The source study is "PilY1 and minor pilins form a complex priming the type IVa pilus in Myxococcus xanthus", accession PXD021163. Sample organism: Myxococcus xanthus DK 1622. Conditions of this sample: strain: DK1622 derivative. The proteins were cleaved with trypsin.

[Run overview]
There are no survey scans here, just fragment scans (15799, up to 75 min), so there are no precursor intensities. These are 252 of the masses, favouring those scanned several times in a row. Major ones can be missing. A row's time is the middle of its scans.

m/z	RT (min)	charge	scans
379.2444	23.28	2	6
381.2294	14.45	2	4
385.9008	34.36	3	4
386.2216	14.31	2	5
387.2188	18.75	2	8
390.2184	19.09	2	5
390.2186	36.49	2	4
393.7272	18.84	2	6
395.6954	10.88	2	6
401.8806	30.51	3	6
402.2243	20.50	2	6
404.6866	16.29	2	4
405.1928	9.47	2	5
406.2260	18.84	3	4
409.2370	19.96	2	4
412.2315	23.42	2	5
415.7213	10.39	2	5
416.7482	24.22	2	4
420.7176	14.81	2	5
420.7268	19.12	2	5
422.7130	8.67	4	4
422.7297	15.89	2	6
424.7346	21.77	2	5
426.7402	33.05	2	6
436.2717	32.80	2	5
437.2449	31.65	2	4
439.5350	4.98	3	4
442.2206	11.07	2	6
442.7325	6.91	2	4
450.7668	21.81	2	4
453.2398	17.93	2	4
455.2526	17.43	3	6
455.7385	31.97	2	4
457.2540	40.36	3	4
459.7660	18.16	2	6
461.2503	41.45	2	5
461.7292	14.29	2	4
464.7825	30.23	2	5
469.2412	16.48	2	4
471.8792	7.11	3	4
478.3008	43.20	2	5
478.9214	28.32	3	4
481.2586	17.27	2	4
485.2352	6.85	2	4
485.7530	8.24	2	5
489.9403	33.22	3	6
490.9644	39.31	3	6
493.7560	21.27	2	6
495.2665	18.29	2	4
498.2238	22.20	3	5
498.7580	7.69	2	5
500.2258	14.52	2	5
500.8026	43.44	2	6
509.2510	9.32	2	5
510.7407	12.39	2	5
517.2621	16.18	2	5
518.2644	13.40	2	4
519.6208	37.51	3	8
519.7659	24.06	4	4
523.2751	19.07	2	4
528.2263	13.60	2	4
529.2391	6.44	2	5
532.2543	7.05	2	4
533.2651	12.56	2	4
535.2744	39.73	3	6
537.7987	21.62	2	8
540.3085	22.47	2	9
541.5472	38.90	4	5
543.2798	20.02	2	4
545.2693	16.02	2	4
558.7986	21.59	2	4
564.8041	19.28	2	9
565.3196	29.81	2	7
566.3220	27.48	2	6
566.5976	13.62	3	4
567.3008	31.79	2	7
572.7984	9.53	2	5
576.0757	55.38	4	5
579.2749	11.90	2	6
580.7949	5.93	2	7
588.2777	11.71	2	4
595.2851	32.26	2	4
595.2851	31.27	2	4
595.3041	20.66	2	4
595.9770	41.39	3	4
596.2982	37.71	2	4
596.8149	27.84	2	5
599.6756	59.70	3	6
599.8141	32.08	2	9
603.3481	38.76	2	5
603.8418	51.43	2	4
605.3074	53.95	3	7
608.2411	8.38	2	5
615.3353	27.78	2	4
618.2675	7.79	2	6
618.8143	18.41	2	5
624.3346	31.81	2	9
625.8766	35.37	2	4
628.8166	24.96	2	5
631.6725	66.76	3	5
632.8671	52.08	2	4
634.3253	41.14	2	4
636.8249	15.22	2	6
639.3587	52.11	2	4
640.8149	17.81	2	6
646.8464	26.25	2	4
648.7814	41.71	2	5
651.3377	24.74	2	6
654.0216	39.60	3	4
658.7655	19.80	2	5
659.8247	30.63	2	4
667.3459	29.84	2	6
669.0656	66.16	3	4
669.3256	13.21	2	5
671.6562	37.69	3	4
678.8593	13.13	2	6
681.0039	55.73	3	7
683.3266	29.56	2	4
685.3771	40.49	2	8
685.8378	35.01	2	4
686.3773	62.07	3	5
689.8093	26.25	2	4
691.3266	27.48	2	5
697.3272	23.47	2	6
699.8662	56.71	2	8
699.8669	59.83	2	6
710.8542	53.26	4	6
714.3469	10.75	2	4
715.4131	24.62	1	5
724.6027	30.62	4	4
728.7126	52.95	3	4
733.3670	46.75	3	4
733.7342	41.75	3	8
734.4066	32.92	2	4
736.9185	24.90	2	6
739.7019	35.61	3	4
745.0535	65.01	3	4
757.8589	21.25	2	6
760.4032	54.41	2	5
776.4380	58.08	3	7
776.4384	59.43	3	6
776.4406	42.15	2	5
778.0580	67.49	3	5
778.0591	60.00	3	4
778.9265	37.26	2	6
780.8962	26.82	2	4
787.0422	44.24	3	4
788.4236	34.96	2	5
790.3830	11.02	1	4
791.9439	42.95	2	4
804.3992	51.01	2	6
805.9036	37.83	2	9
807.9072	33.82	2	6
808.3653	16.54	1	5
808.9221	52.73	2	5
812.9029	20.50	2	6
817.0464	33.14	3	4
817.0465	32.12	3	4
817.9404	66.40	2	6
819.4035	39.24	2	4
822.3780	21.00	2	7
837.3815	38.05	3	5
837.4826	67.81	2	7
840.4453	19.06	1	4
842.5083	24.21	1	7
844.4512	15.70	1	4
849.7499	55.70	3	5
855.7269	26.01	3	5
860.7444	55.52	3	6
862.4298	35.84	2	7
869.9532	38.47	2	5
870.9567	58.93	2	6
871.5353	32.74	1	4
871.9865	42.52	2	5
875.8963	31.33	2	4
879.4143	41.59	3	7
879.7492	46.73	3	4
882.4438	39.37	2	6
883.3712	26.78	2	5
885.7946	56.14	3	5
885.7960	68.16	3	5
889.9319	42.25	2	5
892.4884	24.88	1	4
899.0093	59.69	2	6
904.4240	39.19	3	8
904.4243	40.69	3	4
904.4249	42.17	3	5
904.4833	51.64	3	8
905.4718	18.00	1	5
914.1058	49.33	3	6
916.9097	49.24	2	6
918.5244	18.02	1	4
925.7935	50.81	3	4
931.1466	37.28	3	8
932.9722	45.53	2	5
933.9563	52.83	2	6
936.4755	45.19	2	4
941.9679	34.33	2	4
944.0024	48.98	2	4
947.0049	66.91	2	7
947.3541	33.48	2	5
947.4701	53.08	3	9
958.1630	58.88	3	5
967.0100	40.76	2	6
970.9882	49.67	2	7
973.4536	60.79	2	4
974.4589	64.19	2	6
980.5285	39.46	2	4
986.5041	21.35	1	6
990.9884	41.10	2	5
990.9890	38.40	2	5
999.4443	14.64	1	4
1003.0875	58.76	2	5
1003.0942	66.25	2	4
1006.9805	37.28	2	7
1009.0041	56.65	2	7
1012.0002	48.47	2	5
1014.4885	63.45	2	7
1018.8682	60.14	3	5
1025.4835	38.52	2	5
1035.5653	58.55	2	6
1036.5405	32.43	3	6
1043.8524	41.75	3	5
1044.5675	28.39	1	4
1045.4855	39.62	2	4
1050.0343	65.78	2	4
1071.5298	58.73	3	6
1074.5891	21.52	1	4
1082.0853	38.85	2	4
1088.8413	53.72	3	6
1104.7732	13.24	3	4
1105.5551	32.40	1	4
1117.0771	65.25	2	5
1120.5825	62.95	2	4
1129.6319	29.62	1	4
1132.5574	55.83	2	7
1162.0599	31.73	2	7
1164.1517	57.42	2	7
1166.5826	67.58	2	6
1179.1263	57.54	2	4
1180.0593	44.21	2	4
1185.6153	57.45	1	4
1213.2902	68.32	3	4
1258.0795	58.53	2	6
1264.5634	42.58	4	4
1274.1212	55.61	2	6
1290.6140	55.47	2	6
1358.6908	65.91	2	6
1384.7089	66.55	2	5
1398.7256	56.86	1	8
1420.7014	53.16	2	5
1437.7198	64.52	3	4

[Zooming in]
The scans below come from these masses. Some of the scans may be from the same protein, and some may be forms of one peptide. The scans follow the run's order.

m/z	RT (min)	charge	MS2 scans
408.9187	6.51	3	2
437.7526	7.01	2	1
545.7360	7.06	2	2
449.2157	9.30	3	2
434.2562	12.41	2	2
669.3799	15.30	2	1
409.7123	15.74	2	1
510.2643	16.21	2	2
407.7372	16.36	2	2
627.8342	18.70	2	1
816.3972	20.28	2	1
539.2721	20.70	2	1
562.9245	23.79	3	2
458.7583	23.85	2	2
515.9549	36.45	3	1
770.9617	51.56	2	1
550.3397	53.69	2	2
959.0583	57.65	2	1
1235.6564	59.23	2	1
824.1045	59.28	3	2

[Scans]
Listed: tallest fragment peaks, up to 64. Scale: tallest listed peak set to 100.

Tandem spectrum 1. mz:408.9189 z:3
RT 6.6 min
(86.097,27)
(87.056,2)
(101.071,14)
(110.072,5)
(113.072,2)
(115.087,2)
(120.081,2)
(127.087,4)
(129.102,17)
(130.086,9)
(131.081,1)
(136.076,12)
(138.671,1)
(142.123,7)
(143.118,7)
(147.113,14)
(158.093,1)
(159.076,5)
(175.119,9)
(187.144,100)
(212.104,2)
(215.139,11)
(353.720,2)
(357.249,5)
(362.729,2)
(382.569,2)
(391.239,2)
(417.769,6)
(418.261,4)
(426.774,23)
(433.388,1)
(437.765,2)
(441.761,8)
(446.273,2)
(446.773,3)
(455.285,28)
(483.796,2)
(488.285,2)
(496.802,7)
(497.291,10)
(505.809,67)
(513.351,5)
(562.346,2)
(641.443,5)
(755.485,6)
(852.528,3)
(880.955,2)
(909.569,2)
Call: TITGPNKRPLK - 99%
Peaks accounted for: imm. L/I 86.097, imm. N 87.056, y1-H2O 129.102, y1-NH3 130.086, internal-TG-CO 131.081, y1 147.113, internal-TG 159.076, a2 187.144, internal-PN 212.104, b2 215.139, y3 357.249, y7-NH3++ 418.261, y7++ 426.774, y8-NH3++ 446.773, y8++ 455.285, y9-H2O++ 496.802, y9-NH3++ 497.291, y9++ 505.809, y4 513.351, y10++ 562.346, y5 641.443, y6 755.485, y8 909.569

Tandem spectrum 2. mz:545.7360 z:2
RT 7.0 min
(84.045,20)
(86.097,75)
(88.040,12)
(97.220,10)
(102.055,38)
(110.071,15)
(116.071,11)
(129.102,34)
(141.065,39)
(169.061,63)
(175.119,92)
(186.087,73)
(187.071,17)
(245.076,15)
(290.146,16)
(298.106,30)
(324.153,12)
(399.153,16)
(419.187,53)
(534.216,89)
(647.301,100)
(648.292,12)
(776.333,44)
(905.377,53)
Call: ANEEIDEDR - 99%
Peaks accounted for: imm. E-H2O 84.045, imm. L/I 86.097, imm. D 88.040, imm. E 102.055, b2-NH3 169.061, y1 175.119, b2 186.087, internal-DE 245.076, y2 290.146, b3-NH3 298.106, y5++ 324.153, y3 419.187, y4 534.216, y5 647.301, y6 776.333, y7 905.377

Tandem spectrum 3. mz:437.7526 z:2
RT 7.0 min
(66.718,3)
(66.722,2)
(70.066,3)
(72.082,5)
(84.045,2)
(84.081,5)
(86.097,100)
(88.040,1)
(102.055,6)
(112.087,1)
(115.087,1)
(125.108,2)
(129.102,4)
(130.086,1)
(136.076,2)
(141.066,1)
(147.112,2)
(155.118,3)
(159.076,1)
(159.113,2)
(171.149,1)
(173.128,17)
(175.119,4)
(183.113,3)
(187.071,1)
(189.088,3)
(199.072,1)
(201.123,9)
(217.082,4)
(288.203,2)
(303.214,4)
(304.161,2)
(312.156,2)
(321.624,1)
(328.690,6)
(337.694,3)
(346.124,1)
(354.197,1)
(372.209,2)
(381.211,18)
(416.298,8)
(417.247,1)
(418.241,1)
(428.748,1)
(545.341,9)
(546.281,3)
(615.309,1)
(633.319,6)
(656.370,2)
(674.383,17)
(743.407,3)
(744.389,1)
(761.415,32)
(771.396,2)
Call: LSEELRK - 99%
Peaks accounted for: imm. E-H2O 84.045, imm. K-NH3 84.081, imm. L/I 86.097, imm. E 102.055, imm. R-NH3 112.087, y1-H2O 129.102, y1-NH3 130.086, y1 147.112, a2 173.128, b2-H2O 183.113, internal-SE-CO 189.088, internal-SE-H2O 199.072, b2 201.123, internal-SE 217.082, y2 303.214, b3-H2O 312.156, y5-H2O++ 328.690, y5++ 337.694, internal-SEE 346.124, y6-H2O++ 372.209, y6++ 381.211, y3 416.298, p-H2O++ 428.748, y4 545.341, y5-H2O 656.370, y5 674.383, y6-H2O 743.407, y6-NH3 744.389, y6 761.415

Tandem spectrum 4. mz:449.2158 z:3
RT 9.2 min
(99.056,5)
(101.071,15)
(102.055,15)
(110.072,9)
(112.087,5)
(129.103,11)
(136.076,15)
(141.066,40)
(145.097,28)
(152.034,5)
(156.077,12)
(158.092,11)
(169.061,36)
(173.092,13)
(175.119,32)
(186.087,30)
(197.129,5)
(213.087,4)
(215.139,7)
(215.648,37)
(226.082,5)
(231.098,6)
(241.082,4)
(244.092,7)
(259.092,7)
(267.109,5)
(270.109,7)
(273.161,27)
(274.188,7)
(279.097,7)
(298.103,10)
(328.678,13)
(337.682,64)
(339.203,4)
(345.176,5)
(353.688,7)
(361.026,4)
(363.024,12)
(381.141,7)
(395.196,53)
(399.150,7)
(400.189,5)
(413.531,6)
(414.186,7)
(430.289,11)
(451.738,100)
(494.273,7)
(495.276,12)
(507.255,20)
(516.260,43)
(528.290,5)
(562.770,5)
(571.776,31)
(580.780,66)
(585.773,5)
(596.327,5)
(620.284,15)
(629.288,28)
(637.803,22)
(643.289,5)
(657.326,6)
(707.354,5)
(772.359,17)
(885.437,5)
Against scan 2, the neutral mass is about 255.17 Da heavier. Shared peaks include that scan's b2 and y1. Shifted by that mass, divided by the ion's charge: scan 2's y5++ to 451.738 (y7++ here).
Call: ANEEIDEDRVR - 99%
Peaks accounted for: imm. E 102.055, imm. R-NH3 112.087, a2 158.092, b2-NH3 169.061, y1 175.119, b2 186.087, y3++ 215.648, internal-NE-H2O 226.082, internal-EE-CO 231.098, internal-EE-H2O 241.082, internal-NE 244.092, internal-EE 259.092, y4++ 273.161, y2 274.188, b3-NH3 298.103, y5-H2O++ 328.678, y5++ 337.682, y6++ 395.196, y3 430.289, y7++ 451.738, y8-H2O++ 507.255, y8++ 516.260, y4-NH3 528.290, y9-H2O++ 571.776, y9++ 580.780, y10-NH3++ 629.288, y10++ 637.803, y5-NH3 657.326, y6-NH3 772.359, y7-NH3 885.437

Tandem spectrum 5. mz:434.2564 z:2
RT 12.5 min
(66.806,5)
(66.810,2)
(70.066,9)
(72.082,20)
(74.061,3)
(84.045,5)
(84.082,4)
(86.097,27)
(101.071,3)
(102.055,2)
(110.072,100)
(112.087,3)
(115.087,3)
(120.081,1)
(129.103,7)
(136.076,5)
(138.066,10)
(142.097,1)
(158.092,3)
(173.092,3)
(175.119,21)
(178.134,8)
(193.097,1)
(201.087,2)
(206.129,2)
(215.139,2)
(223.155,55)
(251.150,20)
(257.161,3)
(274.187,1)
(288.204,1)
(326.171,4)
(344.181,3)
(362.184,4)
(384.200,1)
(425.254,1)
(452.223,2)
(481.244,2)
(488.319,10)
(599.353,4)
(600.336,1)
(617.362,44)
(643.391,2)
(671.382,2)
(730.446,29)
Call: HIETIVR - 99%
Peaks accounted for: imm. V 72.082, imm. T 74.061, imm. E-H2O 84.045, imm. L/I 86.097, imm. E 102.055, imm. H 110.072, imm. R-NH3 112.087, y1-NH3 158.092, y1 175.119, internal-TI 215.139, a2 223.155, b2 251.150, y2-NH3 257.161, y2 274.187, internal-IET-H2O 326.171, internal-IET 344.181, b3-H2O 362.184, p-H2O++ 425.254, b4 481.244, y4 488.319, y5-H2O 599.353, y5-NH3 600.336, y5 617.362, y6 730.446

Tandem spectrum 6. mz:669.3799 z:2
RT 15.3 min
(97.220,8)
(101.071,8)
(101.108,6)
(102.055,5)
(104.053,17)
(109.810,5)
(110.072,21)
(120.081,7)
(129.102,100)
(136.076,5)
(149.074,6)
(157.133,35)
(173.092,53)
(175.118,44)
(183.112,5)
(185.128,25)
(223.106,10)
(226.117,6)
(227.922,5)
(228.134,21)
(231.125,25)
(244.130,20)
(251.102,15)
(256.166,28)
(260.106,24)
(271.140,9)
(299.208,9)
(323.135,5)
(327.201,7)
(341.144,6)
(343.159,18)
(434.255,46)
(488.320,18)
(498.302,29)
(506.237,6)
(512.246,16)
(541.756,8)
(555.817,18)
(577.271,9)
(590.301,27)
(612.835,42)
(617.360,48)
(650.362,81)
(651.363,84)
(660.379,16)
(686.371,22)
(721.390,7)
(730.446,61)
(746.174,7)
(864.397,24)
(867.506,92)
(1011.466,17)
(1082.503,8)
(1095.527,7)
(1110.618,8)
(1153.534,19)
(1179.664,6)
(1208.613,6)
Against scan 5, this peptide measures about 470.25 Da heavier. Recurring here: that scan's y1, y4, y5 and y6. Moved by the same mass: that scan's b2 to 721.390 (b6 here).
Call: INDKHIETIVR - 99%
Peaks accounted for: imm. K 101.108, imm. E 102.055, imm. H 110.072, y1 175.118, b2 228.134, b3 343.159, y7++ 434.255, y4 488.320, y8++ 498.302, y9++ 555.817, b5-H2O 590.301, y10++ 612.835, y5 617.360, p-H2O++ 660.379, b6 721.390, y6 730.446, y7 867.506, y9 1110.618

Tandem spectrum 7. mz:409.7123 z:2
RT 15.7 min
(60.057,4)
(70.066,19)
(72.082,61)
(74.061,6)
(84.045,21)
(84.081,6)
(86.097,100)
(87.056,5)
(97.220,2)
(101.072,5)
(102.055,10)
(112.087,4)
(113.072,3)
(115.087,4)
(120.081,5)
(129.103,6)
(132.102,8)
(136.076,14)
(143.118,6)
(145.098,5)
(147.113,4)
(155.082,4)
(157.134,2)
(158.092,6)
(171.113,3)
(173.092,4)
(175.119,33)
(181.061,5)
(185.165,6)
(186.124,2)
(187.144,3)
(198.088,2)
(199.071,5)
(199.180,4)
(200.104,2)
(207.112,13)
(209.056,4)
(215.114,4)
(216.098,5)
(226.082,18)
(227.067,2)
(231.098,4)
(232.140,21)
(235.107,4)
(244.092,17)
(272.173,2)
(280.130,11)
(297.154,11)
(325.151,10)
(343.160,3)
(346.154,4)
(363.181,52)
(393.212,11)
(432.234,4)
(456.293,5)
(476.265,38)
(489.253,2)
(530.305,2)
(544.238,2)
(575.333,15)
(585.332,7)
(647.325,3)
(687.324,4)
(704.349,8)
Call: ENVIMGR - 99%
Peaks accounted for: imm. V 72.082, imm. E-H2O 84.045, imm. L/I 86.097, imm. N 87.056, a1 102.055, imm. R-NH3 112.087, y1-NH3 158.092, y1 175.119, y2-NH3 215.114, a2 216.098, b2-H2O 226.082, b2-NH3 227.067, y2 232.140, b2 244.092, b3-H2O 325.151, b3 343.160, y3-NH3 346.154, y3 363.181, y4 476.265, y5 575.333

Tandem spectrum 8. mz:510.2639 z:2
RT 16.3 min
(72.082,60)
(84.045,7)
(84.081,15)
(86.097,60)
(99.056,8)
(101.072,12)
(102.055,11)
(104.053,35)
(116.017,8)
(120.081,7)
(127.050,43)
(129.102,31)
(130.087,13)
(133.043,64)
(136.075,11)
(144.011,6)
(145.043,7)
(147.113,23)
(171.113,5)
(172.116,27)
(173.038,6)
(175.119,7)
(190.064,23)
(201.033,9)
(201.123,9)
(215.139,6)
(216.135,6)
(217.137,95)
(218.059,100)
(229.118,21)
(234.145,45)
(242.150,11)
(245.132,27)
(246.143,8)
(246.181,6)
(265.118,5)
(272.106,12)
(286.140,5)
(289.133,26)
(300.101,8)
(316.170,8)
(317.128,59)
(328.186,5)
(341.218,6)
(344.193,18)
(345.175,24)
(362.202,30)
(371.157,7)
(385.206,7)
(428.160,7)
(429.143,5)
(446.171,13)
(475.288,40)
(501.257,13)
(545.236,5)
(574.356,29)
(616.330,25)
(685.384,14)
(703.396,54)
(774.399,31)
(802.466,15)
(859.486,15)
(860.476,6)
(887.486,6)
Call: C[Carbamidomethyl]GVEVIQSK - 99%
Peaks accounted for: imm. V 72.082, imm. E-H2O 84.045, imm. K-NH3 84.081, imm. L/I 86.097, imm. Q 101.072, imm. E 102.055, y1-H2O 129.102, y1-NH3 130.087, a1 133.043, y1 147.113, a2 190.064, internal-VE-CO 201.123, y2-H2O 216.135, b2 218.059, internal-VE 229.118, y2 234.145, internal-IQ 242.150, internal-GVE 286.140, a3 289.133, b3 317.128, internal-VEV 328.186, internal-VIQ 341.218, y3-H2O 344.193, y3-NH3 345.175, y3 362.202, internal-GVEV 385.206, b4-H2O 428.160, b4 446.171, y4 475.288, p-H2O++ 501.257, b5 545.236, y5 574.356, y6-H2O 685.384, y6 703.396, y7 802.466, y8 859.486

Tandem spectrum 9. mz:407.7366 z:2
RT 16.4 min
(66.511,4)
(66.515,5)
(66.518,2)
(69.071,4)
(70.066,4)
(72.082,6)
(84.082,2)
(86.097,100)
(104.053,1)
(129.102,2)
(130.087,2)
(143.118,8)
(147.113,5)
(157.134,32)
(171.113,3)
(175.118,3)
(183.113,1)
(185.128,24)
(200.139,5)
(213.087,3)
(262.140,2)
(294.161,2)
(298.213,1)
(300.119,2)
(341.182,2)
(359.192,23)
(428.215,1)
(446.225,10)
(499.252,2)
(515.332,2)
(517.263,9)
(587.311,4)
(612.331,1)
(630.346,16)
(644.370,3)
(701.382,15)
Call: IALASPDK - 99%
Peaks accounted for: imm. P 70.066, imm. K-NH3 84.082, imm. L/I 86.097, y1-H2O 129.102, y1-NH3 130.087, y1 147.113, a2 157.134, b2 185.128, internal-PD 213.087, y2 262.140, b3 298.213, internal-SPD 300.119, y3-H2O 341.182, y3 359.192, y4-H2O 428.215, y4 446.225, y5-H2O 499.252, y5 517.263, y6-H2O 612.331, y6 630.346, y7 701.382

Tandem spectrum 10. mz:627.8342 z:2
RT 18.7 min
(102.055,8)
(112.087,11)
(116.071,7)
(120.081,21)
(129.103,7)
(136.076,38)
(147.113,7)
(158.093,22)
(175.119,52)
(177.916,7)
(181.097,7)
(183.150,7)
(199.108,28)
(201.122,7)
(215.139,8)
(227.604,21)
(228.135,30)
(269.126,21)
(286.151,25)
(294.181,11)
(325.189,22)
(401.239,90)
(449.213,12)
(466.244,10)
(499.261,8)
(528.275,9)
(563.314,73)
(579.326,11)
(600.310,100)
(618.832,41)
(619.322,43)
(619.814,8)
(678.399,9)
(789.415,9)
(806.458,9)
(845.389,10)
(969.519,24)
Call: ERYQVIYGAR - 99%
Peaks accounted for: a1 102.055, imm. R-NH3 112.087, imm. Y 136.076, y1-NH3 158.093, y1 175.119, internal-QV 228.135, b2-NH3 269.126, b2 286.151, b3 449.213, y4 466.244, y9++ 563.314, y5 579.326, p-H2O++ 618.832, p-NH3++ 619.322, y6 678.399, b6 789.415, y7 806.458, y8 969.519

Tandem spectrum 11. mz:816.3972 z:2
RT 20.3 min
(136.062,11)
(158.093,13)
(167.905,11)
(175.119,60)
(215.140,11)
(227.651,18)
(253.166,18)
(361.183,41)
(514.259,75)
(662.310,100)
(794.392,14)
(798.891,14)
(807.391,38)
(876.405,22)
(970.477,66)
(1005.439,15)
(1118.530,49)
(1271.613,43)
Call: LREDIEVDATEGER - 90%
Peaks accounted for: y1-NH3 158.093, y1 175.119, b2-NH3 253.166, y3 361.183, b4 514.259, y6 662.310, p-H2O++ 807.391, y8 876.405, b8 970.477, y9 1005.439, y10 1118.530, b11 1271.613

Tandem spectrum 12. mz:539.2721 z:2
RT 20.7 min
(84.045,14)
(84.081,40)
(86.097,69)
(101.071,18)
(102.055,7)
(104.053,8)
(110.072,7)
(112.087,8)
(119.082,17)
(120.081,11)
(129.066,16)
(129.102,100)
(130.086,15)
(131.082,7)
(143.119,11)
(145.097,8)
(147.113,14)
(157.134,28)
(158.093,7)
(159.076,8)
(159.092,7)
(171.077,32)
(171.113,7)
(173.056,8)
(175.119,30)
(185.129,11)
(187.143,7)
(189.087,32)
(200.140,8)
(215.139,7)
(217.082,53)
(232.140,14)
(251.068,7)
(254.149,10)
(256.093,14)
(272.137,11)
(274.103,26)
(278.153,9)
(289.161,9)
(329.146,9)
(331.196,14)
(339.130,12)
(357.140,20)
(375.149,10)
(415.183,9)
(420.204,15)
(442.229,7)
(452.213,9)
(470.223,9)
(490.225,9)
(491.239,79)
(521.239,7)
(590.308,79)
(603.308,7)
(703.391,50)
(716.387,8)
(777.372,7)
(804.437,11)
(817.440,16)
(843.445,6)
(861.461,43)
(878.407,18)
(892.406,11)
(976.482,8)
Call: TDGTLVAMNR - 99%
Peaks accounted for: imm. L/I 86.097, imm. M 104.053, imm. R-NH3 112.087, internal-GT-CO 131.082, internal-VA-CO 143.119, y1-NH3 158.093, internal-GT 159.076, internal-VA 171.113, internal-DG 173.056, y1 175.119, internal-TL-CO 187.143, a2 189.087, internal-TL 215.139, b2 217.082, b3-H2O 256.093, y2-NH3 272.137, b3 274.103, y2 289.161, b4-H2O 357.140, b4 375.149, y3 420.204, b5-H2O 470.223, y4 491.239, y5 590.308, y6 703.391, y7 804.437, y8-H2O 843.445, y8 861.461, y9 976.482

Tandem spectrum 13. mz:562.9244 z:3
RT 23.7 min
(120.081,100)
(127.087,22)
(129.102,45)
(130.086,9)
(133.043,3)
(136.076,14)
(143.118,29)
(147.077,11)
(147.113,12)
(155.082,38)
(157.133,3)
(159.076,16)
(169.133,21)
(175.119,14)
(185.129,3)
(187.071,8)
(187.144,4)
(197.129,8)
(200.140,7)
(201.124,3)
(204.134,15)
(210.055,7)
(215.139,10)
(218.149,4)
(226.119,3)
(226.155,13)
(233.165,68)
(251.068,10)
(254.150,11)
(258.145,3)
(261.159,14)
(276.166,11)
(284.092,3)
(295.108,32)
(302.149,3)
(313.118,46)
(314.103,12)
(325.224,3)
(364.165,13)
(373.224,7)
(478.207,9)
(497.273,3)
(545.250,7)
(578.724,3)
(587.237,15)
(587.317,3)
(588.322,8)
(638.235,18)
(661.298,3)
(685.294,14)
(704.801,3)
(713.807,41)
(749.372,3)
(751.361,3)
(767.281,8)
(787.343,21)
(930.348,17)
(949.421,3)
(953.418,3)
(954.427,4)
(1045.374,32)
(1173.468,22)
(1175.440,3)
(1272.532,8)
Call: IFGPVKDYEC[Carbamidomethyl]NC[Carbamidomethyl]GK - 99%
Peaks accounted for: imm. F 120.081, internal-GP-CO 127.087, y1-H2O 129.102, y1-NH3 130.086, imm. C(cam) 133.043, imm. Y 136.076, y1 147.113, internal-GP 155.082, internal-PV-CO 169.133, internal-PV 197.129, y2 204.134, a2 233.165, internal-GPV 254.150, b2 261.159, internal-FGP 302.149, internal-PVK 325.224, y3 364.165, y4 478.207, y9-NH3++ 578.724, y9++ 587.237, y5 638.235, y11++ 685.294, y12-H2O++ 704.801, y12++ 713.807, y6 767.281, y13++ 787.343, y7 930.348, y8 1045.374, y9 1173.468, y10 1272.532

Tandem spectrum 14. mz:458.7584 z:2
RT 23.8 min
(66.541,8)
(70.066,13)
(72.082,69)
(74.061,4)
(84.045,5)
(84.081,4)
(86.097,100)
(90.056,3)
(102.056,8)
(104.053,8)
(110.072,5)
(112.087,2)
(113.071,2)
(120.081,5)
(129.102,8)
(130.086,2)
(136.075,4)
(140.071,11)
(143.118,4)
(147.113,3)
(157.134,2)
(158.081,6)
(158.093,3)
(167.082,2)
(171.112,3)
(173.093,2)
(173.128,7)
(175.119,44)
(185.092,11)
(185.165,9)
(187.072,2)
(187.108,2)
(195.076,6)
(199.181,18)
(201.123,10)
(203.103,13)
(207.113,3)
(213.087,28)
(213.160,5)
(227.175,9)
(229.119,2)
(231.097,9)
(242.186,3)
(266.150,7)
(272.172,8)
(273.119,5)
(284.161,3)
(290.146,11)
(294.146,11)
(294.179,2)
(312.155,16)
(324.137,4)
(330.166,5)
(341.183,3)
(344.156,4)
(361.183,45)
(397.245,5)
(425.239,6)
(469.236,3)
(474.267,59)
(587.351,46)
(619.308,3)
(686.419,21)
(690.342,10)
Call: ETVLLADR - 99%
Peaks accounted for: imm. V 72.082, imm. T 74.061, imm. E-H2O 84.045, imm. L/I 86.097, a1 102.056, imm. R-NH3 112.087, y1-NH3 158.093, internal-TV-CO 173.128, y1 175.119, internal-VL-CO 185.165, internal-AD 187.072, internal-LL-CO 199.181, internal-TV 201.123, a2 203.103, b2-H2O 213.087, internal-VL 213.160, internal-LL 227.175, b2 231.097, y2-NH3 273.119, y2 290.146, y5++ 294.179, b3-H2O 312.155, b3 330.166, y3-NH3 344.156, y3 361.183, b4-H2O 425.239, y4 474.267, y5 587.351, y6 686.419

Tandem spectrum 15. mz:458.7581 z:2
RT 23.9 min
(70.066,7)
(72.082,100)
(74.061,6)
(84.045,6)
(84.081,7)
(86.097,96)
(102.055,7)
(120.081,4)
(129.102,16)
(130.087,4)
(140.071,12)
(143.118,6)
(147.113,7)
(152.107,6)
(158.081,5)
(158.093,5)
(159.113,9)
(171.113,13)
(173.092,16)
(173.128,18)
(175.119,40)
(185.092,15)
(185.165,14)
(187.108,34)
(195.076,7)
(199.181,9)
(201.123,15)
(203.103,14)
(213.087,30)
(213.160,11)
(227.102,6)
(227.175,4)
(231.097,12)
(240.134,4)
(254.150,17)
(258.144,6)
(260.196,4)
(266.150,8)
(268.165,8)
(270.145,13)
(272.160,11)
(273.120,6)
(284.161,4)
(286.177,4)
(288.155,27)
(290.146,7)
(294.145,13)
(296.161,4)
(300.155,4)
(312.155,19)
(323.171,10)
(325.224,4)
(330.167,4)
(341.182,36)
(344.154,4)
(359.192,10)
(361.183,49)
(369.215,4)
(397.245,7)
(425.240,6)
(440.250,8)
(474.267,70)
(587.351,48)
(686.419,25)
The same precursor as scan 14 and at about the same time. Shared peaks include scan 14's b2, b3, y1, y2, y3, y4, y5 and y6.
Call: ETVLLADR - 99%
Peaks accounted for: imm. V 72.082, imm. T 74.061, imm. E-H2O 84.045, imm. L/I 86.097, a1 102.055, y1-NH3 158.093, internal-TV-CO 173.128, y1 175.119, internal-VL-CO 185.165, internal-LL-CO 199.181, internal-TV 201.123, a2 203.103, b2-H2O 213.087, internal-VL 213.160, internal-LL 227.175, b2 231.097, y2-NH3 273.120, y2 290.146, internal-LAD 300.155, b3-H2O 312.155, b3 330.167, y3-NH3 344.154, y3 361.183, b4-H2O 425.240, y4 474.267, y5 587.351, y6 686.419

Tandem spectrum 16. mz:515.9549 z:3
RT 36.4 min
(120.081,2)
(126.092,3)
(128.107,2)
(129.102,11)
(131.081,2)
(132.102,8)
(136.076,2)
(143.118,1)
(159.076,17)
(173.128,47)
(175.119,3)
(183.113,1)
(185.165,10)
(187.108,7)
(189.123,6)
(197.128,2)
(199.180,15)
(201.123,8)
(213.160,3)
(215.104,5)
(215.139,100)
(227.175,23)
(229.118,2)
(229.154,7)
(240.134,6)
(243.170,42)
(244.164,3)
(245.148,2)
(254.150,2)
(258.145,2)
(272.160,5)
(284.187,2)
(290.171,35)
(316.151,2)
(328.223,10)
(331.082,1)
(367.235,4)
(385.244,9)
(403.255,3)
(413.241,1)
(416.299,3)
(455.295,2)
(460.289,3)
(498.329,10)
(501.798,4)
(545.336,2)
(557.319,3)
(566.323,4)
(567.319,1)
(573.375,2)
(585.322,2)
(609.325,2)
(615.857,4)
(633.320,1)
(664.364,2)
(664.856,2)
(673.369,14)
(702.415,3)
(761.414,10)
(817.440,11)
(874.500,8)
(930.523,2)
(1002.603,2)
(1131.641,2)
Compared with scan 3, this peptide measures about 671.35 Da heavier. The peaks in common include scan 3's y3, y4 and y6. Shifted by that mass, divided by the ion's charge: that scan's y5++ to 673.369 (y11++ here).
Call: SLDVEKLSEELRK - 99%
Peaks accounted for: y1-H2O 129.102, a2 173.128, b2-H2O 183.113, b2 201.123, b3 316.151, y3 416.299, y8++ 501.798, y4 545.336, y9-H2O++ 557.319, y9++ 566.323, y10++ 615.857, y11-H2O++ 664.364, y11-NH3++ 664.856, y11++ 673.369, y6 761.414, y7 874.500, y8 1002.603, y9 1131.641
Apparently also in the isolation window: VLDELTLAR/2 at m/z 515.30, with y1 175.119, b2 213.160, y4 460.289, y5 573.375, y6 702.415, y7 817.440, y8 930.523

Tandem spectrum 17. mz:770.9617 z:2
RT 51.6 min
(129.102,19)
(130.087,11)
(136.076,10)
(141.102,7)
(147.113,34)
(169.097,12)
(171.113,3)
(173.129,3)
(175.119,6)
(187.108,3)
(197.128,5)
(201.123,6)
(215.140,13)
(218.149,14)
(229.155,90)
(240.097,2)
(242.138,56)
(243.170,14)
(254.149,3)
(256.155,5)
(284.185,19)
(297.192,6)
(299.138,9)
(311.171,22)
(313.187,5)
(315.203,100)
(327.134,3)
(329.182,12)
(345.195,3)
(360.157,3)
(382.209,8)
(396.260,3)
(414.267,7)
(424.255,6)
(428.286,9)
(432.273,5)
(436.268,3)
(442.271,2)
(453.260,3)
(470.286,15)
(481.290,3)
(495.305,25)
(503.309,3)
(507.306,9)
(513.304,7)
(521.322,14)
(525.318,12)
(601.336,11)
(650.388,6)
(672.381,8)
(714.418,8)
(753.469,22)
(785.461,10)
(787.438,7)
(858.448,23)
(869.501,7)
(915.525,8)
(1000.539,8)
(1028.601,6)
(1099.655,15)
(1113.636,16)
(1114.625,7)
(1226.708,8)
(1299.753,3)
Call: AGISIALKDMIIPAK - 99%
Peaks accounted for: y1-H2O 129.102, y1-NH3 130.087, y1 147.113, y2-NH3 201.123, y2 218.149, y3-H2O 297.192, b4-H2O 311.171, y3 315.203, b4 329.182, internal-DMI 360.157, a5 414.267, b5-H2O 424.255, y4 428.286, b5 442.271, b6 513.304, y12++ 650.388, y7 787.438, b9 869.501, y8 915.525, b10 1000.539, y9 1028.601, y10 1099.655, b11 1113.636, b12 1226.708, y12 1299.753

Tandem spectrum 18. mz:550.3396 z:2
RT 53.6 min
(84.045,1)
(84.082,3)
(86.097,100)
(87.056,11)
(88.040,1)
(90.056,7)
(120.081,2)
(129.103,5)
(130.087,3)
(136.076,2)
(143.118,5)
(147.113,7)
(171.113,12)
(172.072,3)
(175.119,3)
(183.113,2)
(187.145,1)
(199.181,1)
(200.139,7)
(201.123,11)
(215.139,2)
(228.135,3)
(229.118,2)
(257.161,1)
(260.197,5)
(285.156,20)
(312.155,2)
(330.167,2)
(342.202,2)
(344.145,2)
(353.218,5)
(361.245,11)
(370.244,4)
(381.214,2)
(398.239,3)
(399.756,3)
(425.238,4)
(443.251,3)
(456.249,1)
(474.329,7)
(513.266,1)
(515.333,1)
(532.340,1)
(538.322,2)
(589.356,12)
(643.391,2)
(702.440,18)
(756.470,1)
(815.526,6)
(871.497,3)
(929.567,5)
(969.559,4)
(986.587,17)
Call: IGNLLDITLK - 99%
Peaks accounted for: imm. K-NH3 84.082, imm. L/I 86.097, imm. N 87.056, imm. D 88.040, y1-H2O 129.103, y1-NH3 130.087, a2 143.118, y1 147.113, b2 171.113, internal-GN 172.072, internal-IT-CO 187.145, internal-NL-CO 200.139, internal-LD-CO 201.123, internal-IT 215.139, internal-NL 228.135, internal-LD 229.118, a3 257.161, y2 260.197, b3 285.156, internal-DIT-H2O 312.155, internal-DIT 330.167, internal-LLD 342.202, y3 361.245, a4 370.244, b4-NH3 381.214, b4 398.239, y7-NH3++ 399.756, internal-LDIT 443.251, internal-NLLD 456.249, y4 474.329, y5 589.356, y6 702.440, y7 815.526, y8 929.567, y9-NH3 969.559, y9 986.587

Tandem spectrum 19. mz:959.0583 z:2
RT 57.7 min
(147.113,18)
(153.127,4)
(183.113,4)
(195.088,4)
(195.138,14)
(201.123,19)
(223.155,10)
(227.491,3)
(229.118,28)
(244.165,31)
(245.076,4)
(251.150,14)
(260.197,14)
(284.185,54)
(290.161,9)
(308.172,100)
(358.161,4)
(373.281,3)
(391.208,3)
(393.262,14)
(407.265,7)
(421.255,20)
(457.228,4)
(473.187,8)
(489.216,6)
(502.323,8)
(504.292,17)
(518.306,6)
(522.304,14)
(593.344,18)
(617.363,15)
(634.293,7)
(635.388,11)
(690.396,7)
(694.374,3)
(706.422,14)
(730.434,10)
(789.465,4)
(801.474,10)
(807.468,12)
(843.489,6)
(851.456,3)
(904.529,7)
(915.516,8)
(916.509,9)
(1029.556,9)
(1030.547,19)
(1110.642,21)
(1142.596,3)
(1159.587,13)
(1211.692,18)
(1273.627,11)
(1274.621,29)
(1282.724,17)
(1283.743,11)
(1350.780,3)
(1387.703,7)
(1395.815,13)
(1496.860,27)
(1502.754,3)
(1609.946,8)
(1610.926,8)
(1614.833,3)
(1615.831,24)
Call: LGHITLATPVAHIWFLK - 99%
Peaks accounted for: y1 147.113, internal-GH 195.088, internal-HI-CO 223.155, internal-HI 251.150, y2 260.197, b3-H2O 290.161, b3 308.172, a4 393.262, y3 407.265, b4 421.255, b5-H2O 504.292, internal-PVAHI 518.306, b5 522.304, y4 593.344, b6 635.388, b7 706.422, b8-H2O 789.465, b8 807.468, y6 843.489, b9 904.529, y9 1110.642, b12 1211.692, y11 1282.724, y12 1395.815, y13 1496.860, y14 1609.946

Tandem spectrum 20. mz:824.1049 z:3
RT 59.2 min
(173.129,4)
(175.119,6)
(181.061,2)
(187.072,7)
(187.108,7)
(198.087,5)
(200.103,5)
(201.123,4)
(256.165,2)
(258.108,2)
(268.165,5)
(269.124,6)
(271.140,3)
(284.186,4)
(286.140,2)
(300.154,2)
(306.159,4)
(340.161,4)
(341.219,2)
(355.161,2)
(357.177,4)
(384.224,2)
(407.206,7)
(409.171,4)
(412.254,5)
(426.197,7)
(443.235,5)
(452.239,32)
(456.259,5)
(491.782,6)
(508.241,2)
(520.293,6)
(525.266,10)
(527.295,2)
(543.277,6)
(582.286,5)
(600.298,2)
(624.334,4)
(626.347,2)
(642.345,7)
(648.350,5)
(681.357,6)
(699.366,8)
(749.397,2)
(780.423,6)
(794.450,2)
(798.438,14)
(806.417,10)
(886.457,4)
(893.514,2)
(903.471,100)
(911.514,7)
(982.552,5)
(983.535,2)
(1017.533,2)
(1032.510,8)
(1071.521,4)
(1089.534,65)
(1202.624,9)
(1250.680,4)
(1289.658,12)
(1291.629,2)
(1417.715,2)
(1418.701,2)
Call: VSVGEAVGVIAAQSIGEPGTQLTMR - 99%
Peaks accounted for: internal-SI-CO 173.129, y1 175.119, internal-GE 187.072, b2 187.108, internal-AQ 200.103, internal-SI 201.123, internal-VGV 256.165, internal-GEA 258.108, b3-H2O 268.165, internal-AAQ 271.140, internal-VGE 286.140, internal-EAV 300.154, y2 306.159, internal-GVIA 341.219, internal-VGEA 357.177, internal-IAAQ 384.224, y3 407.206, y8-H2O++ 443.235, y8++ 452.239, y4 520.293, b6-H2O 525.266, b6 543.277, b7-H2O 624.334, b7 642.345, y5 648.350, b8-H2O 681.357, b8 699.366, y6 749.397, b9-H2O 780.423, b9 798.438, y7 806.417, b10-H2O 893.514, y8 903.471, b10 911.514, b11 982.552, y9 1032.510, y10-H2O 1071.521, y10 1089.534, y11 1202.624, b14-H2O 1250.680, y12 1289.658, y13 1417.715

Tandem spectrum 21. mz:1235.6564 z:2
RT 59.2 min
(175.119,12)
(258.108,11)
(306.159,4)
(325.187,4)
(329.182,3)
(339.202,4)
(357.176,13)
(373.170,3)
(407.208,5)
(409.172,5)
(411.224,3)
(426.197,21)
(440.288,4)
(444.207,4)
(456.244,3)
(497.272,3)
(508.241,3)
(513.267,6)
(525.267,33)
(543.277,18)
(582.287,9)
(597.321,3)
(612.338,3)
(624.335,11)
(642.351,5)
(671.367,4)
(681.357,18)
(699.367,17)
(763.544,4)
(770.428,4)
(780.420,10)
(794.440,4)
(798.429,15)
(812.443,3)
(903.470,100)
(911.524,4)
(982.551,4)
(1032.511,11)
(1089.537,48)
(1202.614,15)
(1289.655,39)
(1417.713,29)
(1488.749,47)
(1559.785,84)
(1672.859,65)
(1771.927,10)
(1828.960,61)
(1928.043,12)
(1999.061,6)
The same neutral mass as scan 20, at another charge and at about the same time. Shared peaks include scan 20's y2, y3, y8, y9, y10, y11, y12 and y13.
Call: VSVGEAVGVIAAQSIGEPGTQLTMR - 99%
Peaks accounted for: y1 175.119, internal-GEA 258.108, y2 306.159, b4-H2O 325.187, internal-QSI 329.182, internal-VGEA 357.176, internal-SVGE 373.170, y3 407.208, internal-PGTQL 497.272, b6-H2O 525.267, b6 543.277, b7-H2O 624.335, b7 642.351, a8 671.367, b8-H2O 681.357, b8 699.367, b9-H2O 780.420, b9 798.429, y8 903.470, b10 911.524, b11 982.551, y9 1032.511, y10 1089.537, y11 1202.614, y12 1289.655, y13 1417.713, y14 1488.749, y15 1559.785, y16 1672.859, y17 1771.927, y18 1828.960, y19 1928.043, y20 1999.061

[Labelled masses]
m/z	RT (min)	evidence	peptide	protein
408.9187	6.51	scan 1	TITGPNKRPLK	rpoC
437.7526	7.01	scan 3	LSEELRK	rpoC
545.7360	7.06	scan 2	ANEEIDEDR	rpoC
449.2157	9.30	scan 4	ANEEIDEDRVR	rpoC
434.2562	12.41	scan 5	HIETIVR	rpoC
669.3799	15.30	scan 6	INDKHIETIVR	rpoC
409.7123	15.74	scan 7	ENVIMGR	rpoC
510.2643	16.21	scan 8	C[Carbamidomethyl]GVEVIQSK	rpoC
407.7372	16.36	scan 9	IALASPDK	rpoC
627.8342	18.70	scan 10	ERYQVIYGAR	rpoC
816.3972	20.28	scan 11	LREDIEVDATEGER	Lipoprotein (Q1D0E9)
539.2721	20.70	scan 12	TDGTLVAMNR	rpoC
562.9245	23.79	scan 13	IFGPVKDYEC[Carbamidomethyl]NC[Carbamidomethyl]GK	rpoC
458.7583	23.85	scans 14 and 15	ETVLLADR	rpoC
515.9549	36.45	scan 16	SLDVEKLSEELRK	rpoC
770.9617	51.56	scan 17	AGISIALKDMIIPAK	rpoC
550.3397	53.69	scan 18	IGNLLDITLK	rpoC
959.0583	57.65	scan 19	LGHITLATPVAHIWFLK	rpoC
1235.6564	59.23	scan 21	VSVGEAVGVIAAQSIGEPGTQLTMR	rpoC
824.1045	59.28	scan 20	VSVGEAVGVIAAQSIGEPGTQLTMR	rpoC

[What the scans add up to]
- Scans 1, 2, 3, 4, 5, 6, 7, 8, 9, 10, 12, 13, 14, 15, 16, 17, 18, 19, 20 and 21: 18 peptides of DNA-directed RNA polymerase subunit beta' (rpoC, Q1D7U2). These scans cover residues 22-29, 61-74, 88-96, 102-118, 124-133, 192-204, 316-326, 604-611, 623-637, 851-861, 900-924, 960-969, 984-993, 1239-1249 and 1340-1346 of its 1403 residues.